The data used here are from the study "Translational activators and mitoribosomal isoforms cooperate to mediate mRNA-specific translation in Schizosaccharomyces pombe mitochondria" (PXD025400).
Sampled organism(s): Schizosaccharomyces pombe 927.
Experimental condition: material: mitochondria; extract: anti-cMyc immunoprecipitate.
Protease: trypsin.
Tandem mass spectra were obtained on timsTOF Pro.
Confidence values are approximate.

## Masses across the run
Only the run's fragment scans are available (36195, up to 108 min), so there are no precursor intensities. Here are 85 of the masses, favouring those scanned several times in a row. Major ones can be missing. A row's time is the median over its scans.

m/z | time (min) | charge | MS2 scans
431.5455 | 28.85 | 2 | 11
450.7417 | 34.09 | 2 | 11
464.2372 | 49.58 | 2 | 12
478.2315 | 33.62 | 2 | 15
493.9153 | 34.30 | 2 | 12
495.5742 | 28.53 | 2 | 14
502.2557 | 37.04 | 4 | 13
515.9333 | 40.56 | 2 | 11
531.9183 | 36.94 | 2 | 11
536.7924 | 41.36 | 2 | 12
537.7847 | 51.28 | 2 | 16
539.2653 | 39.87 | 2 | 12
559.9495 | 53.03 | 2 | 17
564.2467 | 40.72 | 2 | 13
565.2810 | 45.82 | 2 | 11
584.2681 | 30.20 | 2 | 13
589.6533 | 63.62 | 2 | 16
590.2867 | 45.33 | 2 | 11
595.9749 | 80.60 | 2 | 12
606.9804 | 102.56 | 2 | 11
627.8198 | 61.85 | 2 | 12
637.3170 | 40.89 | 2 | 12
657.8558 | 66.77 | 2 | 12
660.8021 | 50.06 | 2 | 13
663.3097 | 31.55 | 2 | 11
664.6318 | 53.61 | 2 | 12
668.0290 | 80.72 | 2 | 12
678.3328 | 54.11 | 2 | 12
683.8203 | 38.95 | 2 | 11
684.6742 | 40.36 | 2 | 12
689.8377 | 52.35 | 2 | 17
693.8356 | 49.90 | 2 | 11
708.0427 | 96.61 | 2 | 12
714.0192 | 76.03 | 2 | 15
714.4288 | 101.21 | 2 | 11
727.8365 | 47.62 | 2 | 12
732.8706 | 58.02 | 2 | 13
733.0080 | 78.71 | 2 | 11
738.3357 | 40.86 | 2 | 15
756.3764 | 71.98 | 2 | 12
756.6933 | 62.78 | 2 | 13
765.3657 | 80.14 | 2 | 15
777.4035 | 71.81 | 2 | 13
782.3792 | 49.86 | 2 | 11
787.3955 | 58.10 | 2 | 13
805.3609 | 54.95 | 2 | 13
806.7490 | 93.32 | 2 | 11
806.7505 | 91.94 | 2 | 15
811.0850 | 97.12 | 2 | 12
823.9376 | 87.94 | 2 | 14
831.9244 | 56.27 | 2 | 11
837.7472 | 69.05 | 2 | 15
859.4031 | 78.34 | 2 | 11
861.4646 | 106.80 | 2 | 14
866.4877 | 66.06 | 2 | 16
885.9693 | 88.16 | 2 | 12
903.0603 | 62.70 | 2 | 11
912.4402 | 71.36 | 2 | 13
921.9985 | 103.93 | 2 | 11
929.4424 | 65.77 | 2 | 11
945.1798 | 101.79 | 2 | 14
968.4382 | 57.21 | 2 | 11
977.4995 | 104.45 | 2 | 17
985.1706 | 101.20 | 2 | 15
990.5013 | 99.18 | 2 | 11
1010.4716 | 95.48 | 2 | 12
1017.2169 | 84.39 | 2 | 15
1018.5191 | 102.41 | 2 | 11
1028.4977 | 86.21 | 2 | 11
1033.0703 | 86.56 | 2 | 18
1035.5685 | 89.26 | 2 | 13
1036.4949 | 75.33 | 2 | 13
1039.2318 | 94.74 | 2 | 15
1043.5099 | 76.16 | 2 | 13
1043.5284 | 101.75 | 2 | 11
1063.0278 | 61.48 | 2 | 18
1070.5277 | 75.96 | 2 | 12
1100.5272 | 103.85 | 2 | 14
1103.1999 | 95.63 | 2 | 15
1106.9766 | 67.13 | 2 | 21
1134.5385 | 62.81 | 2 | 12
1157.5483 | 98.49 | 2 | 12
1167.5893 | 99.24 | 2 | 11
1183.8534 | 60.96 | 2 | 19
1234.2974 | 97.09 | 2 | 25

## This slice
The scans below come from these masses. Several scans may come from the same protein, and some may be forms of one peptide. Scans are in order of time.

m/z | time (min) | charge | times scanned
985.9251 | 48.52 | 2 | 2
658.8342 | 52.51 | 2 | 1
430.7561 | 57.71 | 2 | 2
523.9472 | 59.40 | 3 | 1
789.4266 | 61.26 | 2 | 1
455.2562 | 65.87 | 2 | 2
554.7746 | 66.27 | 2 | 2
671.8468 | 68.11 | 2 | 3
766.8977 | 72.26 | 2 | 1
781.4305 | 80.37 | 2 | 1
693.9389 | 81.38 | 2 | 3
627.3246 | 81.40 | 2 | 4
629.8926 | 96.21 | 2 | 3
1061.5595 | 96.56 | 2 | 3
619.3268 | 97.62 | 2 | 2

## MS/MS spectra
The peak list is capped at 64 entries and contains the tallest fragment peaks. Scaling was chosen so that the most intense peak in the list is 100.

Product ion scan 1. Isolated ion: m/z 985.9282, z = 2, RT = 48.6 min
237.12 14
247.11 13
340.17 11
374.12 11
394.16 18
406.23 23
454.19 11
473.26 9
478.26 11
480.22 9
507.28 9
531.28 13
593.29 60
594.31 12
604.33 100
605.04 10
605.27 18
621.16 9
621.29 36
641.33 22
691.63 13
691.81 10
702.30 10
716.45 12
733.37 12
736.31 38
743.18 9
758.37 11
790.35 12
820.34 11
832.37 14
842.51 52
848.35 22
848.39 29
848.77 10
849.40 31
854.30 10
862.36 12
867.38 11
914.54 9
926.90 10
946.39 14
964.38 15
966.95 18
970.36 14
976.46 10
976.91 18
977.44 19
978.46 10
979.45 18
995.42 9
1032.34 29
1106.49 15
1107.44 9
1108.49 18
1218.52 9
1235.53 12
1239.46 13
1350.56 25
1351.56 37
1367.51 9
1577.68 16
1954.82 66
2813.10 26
Top hit: TYENLDEEEDEPTTASK
Chance of being right: 99%
Protein: Cationic amino acid transporter 1 (cat1, Q9URZ4)
Fragment matches: 237.12 a2, 247.11 b2-18, 374.12 internal-DEE, 394.16 b3, 406.23 y4, 480.22 y9-18^2, 507.28 y5, 593.29 a5, 604.33 y6, 621.29 b5, 733.37 y7, 736.31 b6, 848.35 b7-17, 848.39 y8, 976.91 parent-18^2, 977.44 y9, 1106.49 y10, 1218.52 y11-17, 1235.53 y11, 1350.56 y12, 1351.56 y12 M+1, 1367.51 b11, 1577.68 y14

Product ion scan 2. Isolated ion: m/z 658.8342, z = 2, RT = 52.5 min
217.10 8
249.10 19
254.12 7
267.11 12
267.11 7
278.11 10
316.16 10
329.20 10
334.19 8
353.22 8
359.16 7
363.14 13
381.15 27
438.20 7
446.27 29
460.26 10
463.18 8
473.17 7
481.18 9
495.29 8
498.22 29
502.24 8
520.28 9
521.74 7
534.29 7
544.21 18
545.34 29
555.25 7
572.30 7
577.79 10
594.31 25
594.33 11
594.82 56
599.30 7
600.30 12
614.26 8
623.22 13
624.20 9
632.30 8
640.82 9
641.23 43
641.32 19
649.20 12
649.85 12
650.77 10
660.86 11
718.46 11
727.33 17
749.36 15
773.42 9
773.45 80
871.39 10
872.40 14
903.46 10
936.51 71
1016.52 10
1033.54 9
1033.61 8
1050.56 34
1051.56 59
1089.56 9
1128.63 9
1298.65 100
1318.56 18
Top hit: EHNYDIVLGTR
Chance of being right: 99%
Protein: Dolichol-phosphate mannosyltransferase (dpm1, O14466)
Fragment matches: 249.10 b2-18, 267.11 b2, 316.16 y3-17, 363.14 b3-18, 381.15 b3, 446.27 y4, 544.21 b4, 545.34 y5, 594.31 y10^2, 641.23 b5-18, 773.45 y7, 871.39 b7, 936.51 y8, 1033.54 y9-17, 1050.56 y9

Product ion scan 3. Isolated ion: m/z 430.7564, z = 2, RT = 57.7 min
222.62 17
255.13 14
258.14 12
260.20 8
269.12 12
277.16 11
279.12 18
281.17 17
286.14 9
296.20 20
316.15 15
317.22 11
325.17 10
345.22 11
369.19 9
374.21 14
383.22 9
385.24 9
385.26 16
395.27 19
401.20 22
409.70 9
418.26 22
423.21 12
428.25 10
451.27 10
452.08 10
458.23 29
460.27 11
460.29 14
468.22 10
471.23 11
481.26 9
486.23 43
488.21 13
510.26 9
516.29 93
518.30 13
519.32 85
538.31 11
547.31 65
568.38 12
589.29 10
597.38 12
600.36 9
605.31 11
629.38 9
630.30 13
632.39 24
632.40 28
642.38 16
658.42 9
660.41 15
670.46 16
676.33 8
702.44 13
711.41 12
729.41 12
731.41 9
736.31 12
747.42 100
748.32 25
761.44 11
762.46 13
Top hit: LDITTGLK
Chance of being right: 99%
Protein: Cationic amino acid transporter 1 (cat1, Q9URZ4) (or a close relative)
Fragment matches: 260.20 y2, 317.22 y3, 374.21 y7^2, 418.26 y4, 519.32 y5, 632.40 y6, 729.41 y7-18, 747.42 y7

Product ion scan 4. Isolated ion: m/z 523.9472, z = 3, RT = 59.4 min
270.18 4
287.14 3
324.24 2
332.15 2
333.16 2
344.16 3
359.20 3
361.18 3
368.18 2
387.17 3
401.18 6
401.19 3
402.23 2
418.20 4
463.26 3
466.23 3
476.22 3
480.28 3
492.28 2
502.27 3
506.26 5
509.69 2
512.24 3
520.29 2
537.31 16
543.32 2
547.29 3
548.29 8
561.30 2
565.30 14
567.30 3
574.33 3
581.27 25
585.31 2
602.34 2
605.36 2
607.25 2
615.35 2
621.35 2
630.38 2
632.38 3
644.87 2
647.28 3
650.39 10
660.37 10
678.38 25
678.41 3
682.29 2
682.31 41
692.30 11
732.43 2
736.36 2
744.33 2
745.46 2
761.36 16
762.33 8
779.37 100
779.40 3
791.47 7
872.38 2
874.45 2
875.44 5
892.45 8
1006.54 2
Top hit: SKYSVLLPTYNER
Chance of being right: 99%
Protein: Dolichol-phosphate mannosyltransferase (dpm1, O14466)
Fragment matches: 287.14 y2-17, 361.18 b3-18, 401.18 y3-17, 418.20 y3, 463.26 internal-YSVL, 466.23 b4, 537.31 a5, 547.29 b5-18, 565.30 b5, 581.27 y4, 650.39 a6, 660.37 b6-18, 678.38 b6, 682.31 y5, 761.36 y6-18, 779.37 y6, 791.47 b7, 874.45 y7-18, 875.44 y7-17, 892.45 y7

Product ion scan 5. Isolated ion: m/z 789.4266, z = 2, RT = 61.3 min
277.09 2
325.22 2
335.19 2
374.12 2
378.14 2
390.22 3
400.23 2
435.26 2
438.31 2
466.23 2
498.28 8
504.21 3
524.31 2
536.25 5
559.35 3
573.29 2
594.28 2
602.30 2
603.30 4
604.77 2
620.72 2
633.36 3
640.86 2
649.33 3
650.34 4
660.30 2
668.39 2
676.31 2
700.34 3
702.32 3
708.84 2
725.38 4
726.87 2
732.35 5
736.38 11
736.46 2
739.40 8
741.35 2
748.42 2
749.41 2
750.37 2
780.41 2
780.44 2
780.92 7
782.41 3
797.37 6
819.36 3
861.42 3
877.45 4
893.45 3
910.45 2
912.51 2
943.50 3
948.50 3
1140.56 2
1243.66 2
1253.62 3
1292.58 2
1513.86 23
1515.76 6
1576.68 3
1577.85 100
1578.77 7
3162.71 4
Top hit: KPVLETLM[+15.9949]SEVTSK
Chance of being right: 90%
Protein: Dolichol-phosphate mannosyltransferase (dpm1, O14466)
Fragment matches: 325.22 b3, 335.19 y3, 438.31 b4, 650.34 y6, 668.39 b6, 725.38 y13^2, 780.41 parent-18^2, 780.92 parent-17^2, 797.37 y7, 910.45 y8, 1140.56 y10, 1243.66 b11, 1253.62 y11, 1577.85 parent

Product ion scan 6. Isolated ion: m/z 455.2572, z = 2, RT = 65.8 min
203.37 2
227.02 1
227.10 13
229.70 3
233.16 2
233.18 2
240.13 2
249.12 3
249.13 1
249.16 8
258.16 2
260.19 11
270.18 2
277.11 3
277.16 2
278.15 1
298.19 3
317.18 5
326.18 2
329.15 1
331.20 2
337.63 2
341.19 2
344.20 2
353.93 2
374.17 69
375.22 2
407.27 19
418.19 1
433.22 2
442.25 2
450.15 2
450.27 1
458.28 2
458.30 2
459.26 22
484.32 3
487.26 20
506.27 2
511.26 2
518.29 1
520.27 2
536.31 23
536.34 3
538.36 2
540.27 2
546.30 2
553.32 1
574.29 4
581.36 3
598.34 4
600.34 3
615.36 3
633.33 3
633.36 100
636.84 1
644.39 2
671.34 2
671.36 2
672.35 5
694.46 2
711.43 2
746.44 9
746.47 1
Top hit: YLPEFIK
Chance of being right: 99%
Protein: Dolichol-phosphate mannosyltransferase (dpm1, O14466)
Fragment matches: 227.10 internal-PE, 249.16 a2, 260.19 y2, 277.16 b2, 317.18 y5^2, 374.17 internal-PEF, 407.27 y3, 487.26 internal-LPEF, 518.29 y4-18, 536.31 y4, 615.36 y5-18, 633.36 y5, 746.44 y6

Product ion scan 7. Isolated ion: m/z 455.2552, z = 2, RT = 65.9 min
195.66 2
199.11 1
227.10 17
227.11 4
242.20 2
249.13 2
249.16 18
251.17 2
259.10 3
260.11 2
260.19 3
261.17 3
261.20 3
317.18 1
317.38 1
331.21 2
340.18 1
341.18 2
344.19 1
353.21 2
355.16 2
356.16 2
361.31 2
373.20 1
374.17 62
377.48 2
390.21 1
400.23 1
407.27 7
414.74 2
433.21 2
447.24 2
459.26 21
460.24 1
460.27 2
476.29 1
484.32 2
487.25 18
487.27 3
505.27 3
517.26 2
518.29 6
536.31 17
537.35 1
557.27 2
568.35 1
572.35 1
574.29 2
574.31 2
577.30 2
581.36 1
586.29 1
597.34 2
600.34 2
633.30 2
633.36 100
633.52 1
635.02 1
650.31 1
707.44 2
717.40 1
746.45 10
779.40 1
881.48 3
The same precursor as scan 6 and at about the same time. Recurring here: that scan's y2, y3, y4, y5, y5^2 and y6.
Top hit: YLPEFIK
Chance of being right: 99%
Protein: Dolichol-phosphate mannosyltransferase (dpm1, O14466)
Fragment matches: 199.11 internal-PE-28, 227.10 internal-PE, 249.16 a2, 260.19 y2, 317.18 y5^2, 356.16 internal-PEF-18, 374.17 internal-PEF, 407.27 y3, 487.25 internal-LPEF, 518.29 y4-18, 536.31 y4, 633.36 y5, 650.31 b5, 746.45 y6

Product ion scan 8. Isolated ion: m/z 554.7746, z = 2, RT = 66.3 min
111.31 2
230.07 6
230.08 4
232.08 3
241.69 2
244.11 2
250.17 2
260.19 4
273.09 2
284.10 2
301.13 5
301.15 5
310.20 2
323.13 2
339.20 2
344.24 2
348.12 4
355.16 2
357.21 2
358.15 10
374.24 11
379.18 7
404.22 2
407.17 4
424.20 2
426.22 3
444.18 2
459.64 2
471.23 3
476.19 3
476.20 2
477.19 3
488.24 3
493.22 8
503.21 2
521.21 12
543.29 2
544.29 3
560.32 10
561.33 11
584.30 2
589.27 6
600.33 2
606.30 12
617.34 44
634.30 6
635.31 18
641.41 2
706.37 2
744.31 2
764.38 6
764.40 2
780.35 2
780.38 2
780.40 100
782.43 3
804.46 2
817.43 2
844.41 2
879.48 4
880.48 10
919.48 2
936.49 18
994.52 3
Top hit: DGGVYGWNLK
Chance of being right: 99%
Protein: Dolichol-phosphate mannosyltransferase (dpm1, O14466)
Fragment matches: 230.07 b3, 244.11 internal-GW, 260.19 y2, 301.13 internal-WN, 357.21 y3-17, 358.15 internal-GWN, 374.24 y3, 407.17 internal-YGW, 471.23 internal-GWNL, 521.21 internal-YGWN, 543.29 y4-17, 560.32 y4, 617.34 y5, 780.40 y6, 879.48 y7, 919.48 y8-17, 936.49 y8

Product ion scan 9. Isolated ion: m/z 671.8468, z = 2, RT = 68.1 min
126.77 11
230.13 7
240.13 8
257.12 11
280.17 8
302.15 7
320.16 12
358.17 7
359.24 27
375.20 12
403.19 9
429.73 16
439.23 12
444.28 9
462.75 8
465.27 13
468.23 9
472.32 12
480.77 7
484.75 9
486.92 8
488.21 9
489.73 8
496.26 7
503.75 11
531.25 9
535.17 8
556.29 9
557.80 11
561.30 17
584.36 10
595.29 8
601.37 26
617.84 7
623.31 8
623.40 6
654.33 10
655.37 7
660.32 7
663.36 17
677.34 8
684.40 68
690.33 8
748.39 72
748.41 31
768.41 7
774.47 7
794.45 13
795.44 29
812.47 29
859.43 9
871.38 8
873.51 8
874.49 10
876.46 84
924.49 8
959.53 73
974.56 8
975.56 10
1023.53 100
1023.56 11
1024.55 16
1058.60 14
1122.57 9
Top hit: GYVFQM[+15.9949]EIIAR
Chance of being right: 99%
Protein: Dolichol-phosphate mannosyltransferase (dpm1, O14466)
Fragment matches: 302.15 b3-18, 320.16 b3, 359.24 y3, 375.20 internal-VFQ, 429.73 y7-18^2, 472.32 y4, 503.75 y8-17^2, 595.29 b5, 601.37 y5, 684.40 y6-64, 748.41 y6, 812.47 y7-64, 859.43 y7-17, 871.38 b7, 876.46 y7, 959.53 y8-64, 1023.53 y8, 1058.60 y9-64

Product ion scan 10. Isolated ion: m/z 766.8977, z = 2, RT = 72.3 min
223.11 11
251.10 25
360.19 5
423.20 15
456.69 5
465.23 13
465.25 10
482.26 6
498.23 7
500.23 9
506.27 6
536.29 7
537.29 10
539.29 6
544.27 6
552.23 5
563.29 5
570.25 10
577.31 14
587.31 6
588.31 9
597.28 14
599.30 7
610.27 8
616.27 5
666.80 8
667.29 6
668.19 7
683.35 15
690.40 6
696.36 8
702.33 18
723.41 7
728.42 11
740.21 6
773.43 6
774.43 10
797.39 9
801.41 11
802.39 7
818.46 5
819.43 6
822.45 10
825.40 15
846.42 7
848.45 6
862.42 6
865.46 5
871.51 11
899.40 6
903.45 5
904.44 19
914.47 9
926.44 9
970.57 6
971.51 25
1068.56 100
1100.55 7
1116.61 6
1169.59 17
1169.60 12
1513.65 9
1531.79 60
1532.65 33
Top hit: SYITPGLVDDVEPK
Chance of being right: 99%
Protein: Cationic amino acid transporter 1 (cat1, Q9URZ4)
Fragment matches: 223.11 a2, 251.10 b2, 465.23 b4, 482.26 internal-PGLVD, 544.27 b5-18, 587.31 y5, 597.28 internal-PGLVDD, 702.33 y6, 801.41 y7, 914.47 y8, 971.51 y9, 1068.56 y10, 1169.60 y11

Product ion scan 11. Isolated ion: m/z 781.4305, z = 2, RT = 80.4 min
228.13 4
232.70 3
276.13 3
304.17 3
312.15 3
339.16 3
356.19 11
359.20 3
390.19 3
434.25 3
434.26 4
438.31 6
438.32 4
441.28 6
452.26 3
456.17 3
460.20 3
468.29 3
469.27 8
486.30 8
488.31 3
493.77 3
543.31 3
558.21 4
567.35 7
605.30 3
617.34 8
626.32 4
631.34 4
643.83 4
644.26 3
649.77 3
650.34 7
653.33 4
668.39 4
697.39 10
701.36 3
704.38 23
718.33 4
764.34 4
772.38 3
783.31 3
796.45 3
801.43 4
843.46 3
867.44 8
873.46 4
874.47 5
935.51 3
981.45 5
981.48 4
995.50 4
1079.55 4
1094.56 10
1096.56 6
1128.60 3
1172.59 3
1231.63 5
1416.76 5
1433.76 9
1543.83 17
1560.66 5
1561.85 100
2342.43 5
Relative to scan 5, this peptide measures about 15.99 Da lighter. Shared peaks include that scan's b4, b6 and y6.
Top hit: KPVLETLMSEVTSK
Chance of being right: 90%
Protein: Dolichol-phosphate mannosyltransferase (dpm1, O14466)
Fragment matches: 434.26 y4, 438.31 b4, 567.35 b5, 650.34 y6, 668.39 b6, 764.34 y7-17, 995.50 y9, 1128.60 b10, 1433.76 y13, 1561.85 parent

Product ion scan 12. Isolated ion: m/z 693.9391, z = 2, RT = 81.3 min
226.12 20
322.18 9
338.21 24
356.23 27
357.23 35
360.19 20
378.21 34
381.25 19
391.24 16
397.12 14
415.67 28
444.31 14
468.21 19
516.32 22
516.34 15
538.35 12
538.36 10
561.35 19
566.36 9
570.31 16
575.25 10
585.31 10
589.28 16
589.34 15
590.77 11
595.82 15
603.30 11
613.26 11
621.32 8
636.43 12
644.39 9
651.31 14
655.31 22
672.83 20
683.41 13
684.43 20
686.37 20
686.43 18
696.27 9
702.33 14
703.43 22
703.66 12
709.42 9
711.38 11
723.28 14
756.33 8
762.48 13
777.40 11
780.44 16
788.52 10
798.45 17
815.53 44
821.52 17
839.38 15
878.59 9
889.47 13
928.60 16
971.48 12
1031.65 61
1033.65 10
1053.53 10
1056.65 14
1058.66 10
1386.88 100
Top hit: KNLPIITYLIAK
Chance of being right: 90%
Protein: Dolichol-phosphate mannosyltransferase (dpm1, O14466)
Fragment matches: 226.12 b2-17, 338.21 b3-18, 356.23 b3, 444.31 y4, 516.32 y9^2, 566.36 b5, 762.48 b7-18, 821.52 y7, 1031.65 y9, 1056.65 b9

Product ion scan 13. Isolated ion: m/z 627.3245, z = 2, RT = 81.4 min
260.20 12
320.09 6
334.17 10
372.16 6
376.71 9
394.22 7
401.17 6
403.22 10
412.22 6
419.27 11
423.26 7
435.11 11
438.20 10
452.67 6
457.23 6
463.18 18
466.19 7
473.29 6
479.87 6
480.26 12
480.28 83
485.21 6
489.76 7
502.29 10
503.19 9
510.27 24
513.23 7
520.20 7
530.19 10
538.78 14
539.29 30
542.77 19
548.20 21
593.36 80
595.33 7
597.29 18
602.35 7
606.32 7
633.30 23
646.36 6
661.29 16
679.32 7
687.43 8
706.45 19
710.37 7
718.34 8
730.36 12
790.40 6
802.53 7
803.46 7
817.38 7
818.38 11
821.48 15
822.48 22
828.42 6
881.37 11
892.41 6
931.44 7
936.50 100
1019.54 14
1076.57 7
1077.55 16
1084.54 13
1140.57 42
Top hit: LGM[+15.9949]DDILGYLK
Chance of being right: 99%
Protein: Dolichol-phosphate mannosyltransferase (dpm1, O14466)
Fragment matches: 260.20 y2, 320.09 internal-GM[+15.9949]D, 334.17 internal-LGY, 423.26 y3, 480.28 y4, 530.19 b5-18, 548.20 b5, 593.36 y5, 595.33 parent-64^2, 597.29 b6-64, 661.29 b6, 706.45 y6, 710.37 b7-64, 803.46 y7-18, 821.48 y7, 936.50 y8, 1019.54 y9-64, 1076.57 y10-64, 1140.57 y10

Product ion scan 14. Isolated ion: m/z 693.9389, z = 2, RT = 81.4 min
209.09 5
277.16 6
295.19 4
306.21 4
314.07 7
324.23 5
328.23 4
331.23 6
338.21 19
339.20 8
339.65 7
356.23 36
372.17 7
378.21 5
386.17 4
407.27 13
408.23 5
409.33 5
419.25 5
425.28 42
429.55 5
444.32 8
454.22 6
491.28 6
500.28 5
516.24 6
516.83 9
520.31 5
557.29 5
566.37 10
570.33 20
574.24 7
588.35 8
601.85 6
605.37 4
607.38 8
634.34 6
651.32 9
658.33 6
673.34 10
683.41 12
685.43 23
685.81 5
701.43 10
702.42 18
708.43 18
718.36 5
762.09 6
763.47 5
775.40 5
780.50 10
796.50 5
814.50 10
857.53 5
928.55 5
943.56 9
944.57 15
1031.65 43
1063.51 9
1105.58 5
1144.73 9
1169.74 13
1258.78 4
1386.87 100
The same precursor as scan 12 and at about the same time. Shared peaks include scan 12's b3, b5, y4 and y9.
Top hit: KNLPIITYLIAK
Chance of being right: 99%
Protein: Dolichol-phosphate mannosyltransferase (dpm1, O14466)
Fragment matches: 328.23 a3, 331.23 y3, 338.21 b3-18, 339.20 b3-17, 356.23 b3, 378.21 internal-ITY, 444.32 y4, 520.31 b9-17^2, 566.37 b5, 607.38 y5, 685.43 parent-17^2, 701.43 internal-PIITYL, 708.43 y6, 763.47 b7-17, 780.50 b7, 943.56 b8, 1031.65 y9, 1144.73 y10, 1169.74 b10, 1258.78 y11, 1386.87 parent

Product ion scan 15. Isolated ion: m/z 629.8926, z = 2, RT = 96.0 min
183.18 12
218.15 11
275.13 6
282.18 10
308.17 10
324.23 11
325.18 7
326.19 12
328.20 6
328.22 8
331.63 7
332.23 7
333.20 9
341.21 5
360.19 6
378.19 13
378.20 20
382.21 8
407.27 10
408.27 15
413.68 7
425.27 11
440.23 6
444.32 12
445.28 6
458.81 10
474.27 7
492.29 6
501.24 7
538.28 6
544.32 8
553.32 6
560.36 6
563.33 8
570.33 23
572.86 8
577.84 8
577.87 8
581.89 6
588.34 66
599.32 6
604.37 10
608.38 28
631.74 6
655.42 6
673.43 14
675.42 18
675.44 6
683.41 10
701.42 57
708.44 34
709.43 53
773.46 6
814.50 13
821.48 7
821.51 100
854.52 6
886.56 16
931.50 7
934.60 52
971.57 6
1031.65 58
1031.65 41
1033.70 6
Relative to scan 14, the neutral mass is about 128.09 Da lighter. Shared peaks include that scan's y4, y6 and y9.
Top hit: NLPIITYLIAK
Chance of being right: 99%
Protein: Dolichol-phosphate mannosyltransferase (dpm1, O14466)
Fragment matches: 218.15 y2, 308.17 b3-17, 324.23 internal-LPI, 325.18 b3, 360.19 internal-ITY-18, 378.20 internal-ITY, 425.27 internal-PIIT, 444.32 y4, 572.86 y10^2, 588.34 internal-PIITY, 701.42 internal-PIITYL, 708.44 y6, 821.51 y7, 934.60 y8, 1031.65 y9

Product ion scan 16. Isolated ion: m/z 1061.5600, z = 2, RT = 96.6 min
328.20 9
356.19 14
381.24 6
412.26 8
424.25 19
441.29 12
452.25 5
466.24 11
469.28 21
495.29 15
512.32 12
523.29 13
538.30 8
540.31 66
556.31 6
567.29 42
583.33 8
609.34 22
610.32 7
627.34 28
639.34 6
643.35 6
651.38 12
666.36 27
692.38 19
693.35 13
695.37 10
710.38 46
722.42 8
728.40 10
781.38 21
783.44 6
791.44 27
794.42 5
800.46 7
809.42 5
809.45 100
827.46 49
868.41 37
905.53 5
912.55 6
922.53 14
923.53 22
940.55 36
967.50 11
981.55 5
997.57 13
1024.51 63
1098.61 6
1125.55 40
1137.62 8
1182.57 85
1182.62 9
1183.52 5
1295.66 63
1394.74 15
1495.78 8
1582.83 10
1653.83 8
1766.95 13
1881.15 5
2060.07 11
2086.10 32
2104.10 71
Top hit: GANLLASTVLGTGVSDVTGSFR
Chance of being right: 99%
Protein: Dolichol-phosphate mannosyltransferase (dpm1, O14466)
Fragment matches: 328.20 a4, 356.19 b4, 412.26 internal-ANLL, 452.25 b5-17, 466.24 y4, 469.28 b5, 512.32 a6, 523.29 b6-17, 540.31 b6, 567.29 y5, 609.34 b7-18, 610.32 b7-17, 627.34 b7, 666.36 y6, 710.38 b8-18, 728.40 b8, 781.38 y7, 809.45 b9-18, 827.46 b9, 868.41 y8, 912.55 a10, 922.53 b10-18, 923.53 b10-17, 940.55 b10, 967.50 y9, 997.57 b11, 1024.51 y10, 1098.61 b12, 1125.55 y11, 1137.62 b13-18, 1182.57 y12, 1295.66 y13, 1394.74 y14, 1495.78 y15, 1582.83 y16, 1653.83 y17, 1766.95 y18

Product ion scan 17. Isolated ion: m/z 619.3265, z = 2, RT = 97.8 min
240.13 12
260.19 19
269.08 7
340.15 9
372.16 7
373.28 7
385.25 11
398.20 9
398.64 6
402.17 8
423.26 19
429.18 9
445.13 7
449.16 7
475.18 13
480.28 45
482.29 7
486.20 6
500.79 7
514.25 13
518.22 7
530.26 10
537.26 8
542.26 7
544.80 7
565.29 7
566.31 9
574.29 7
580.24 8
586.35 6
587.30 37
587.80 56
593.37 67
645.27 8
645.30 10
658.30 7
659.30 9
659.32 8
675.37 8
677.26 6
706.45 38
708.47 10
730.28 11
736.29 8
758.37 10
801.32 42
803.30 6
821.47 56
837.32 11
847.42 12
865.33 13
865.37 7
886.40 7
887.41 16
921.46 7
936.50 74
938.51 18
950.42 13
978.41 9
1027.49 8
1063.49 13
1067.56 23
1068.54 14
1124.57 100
Relative to scan 13, this peptide measures about 16.00 Da lighter. The peaks in common include that scan's y2, y3, y4, y5, y6, y7 and y8. Moved by the same mass: scan 13's b6 to 645.30, y10 to 1124.57.
Top hit: LGMDDILGYLK
Chance of being right: 99%
Protein: Dolichol-phosphate mannosyltransferase (dpm1, O14466)
Fragment matches: 260.19 y2, 423.26 y3, 480.28 y4, 593.37 y5, 645.30 b6, 706.45 y6, 758.37 b7, 821.47 y7, 936.50 y8, 1067.56 y9, 1124.57 y10

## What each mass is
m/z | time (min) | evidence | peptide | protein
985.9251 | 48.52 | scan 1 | TYENLDEEEDEPTTASK | cat1
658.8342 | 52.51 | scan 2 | EHNYDIVLGTR | dpm1
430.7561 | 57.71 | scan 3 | LDITTGLK | cat1 (or a close relative)
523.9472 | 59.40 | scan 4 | SKYSVLLPTYNER | dpm1
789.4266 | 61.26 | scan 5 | KPVLETLM[+15.9949]SEVTSK | dpm1
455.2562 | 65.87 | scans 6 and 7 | YLPEFIK | dpm1
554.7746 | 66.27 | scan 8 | DGGVYGWNLK | dpm1
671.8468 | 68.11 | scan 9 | GYVFQM[+15.9949]EIIAR | dpm1
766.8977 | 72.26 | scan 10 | SYITPGLVDDVEPK | cat1
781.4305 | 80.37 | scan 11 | KPVLETLMSEVTSK | dpm1
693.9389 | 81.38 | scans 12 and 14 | KNLPIITYLIAK | dpm1
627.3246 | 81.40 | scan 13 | LGM[+15.9949]DDILGYLK | dpm1
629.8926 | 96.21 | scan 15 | NLPIITYLIAK | dpm1
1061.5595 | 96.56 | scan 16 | GANLLASTVLGTGVSDVTGSFR | dpm1
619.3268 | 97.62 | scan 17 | LGMDDILGYLK | dpm1

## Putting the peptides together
- Scans 1, 3 and 10: 3 peptides of Cationic amino acid transporter 1 (cat1, Q9URZ4). These scans cover residues 42-55 and 552-576 of its 587 residues. 1 of the peptides could also come from a close relative.
- Scans 2, 4, 5, 6, 7, 8, 9, 11, 12, 13, 14, 15, 16 and 17: 10 peptides of Dolichol-phosphate mannosyltransferase (dpm1, O14466). These scans cover residues 2-26, 104-110, 114-124, 128-137, 144-165, 169-193 and 218-228 of its 236 residues.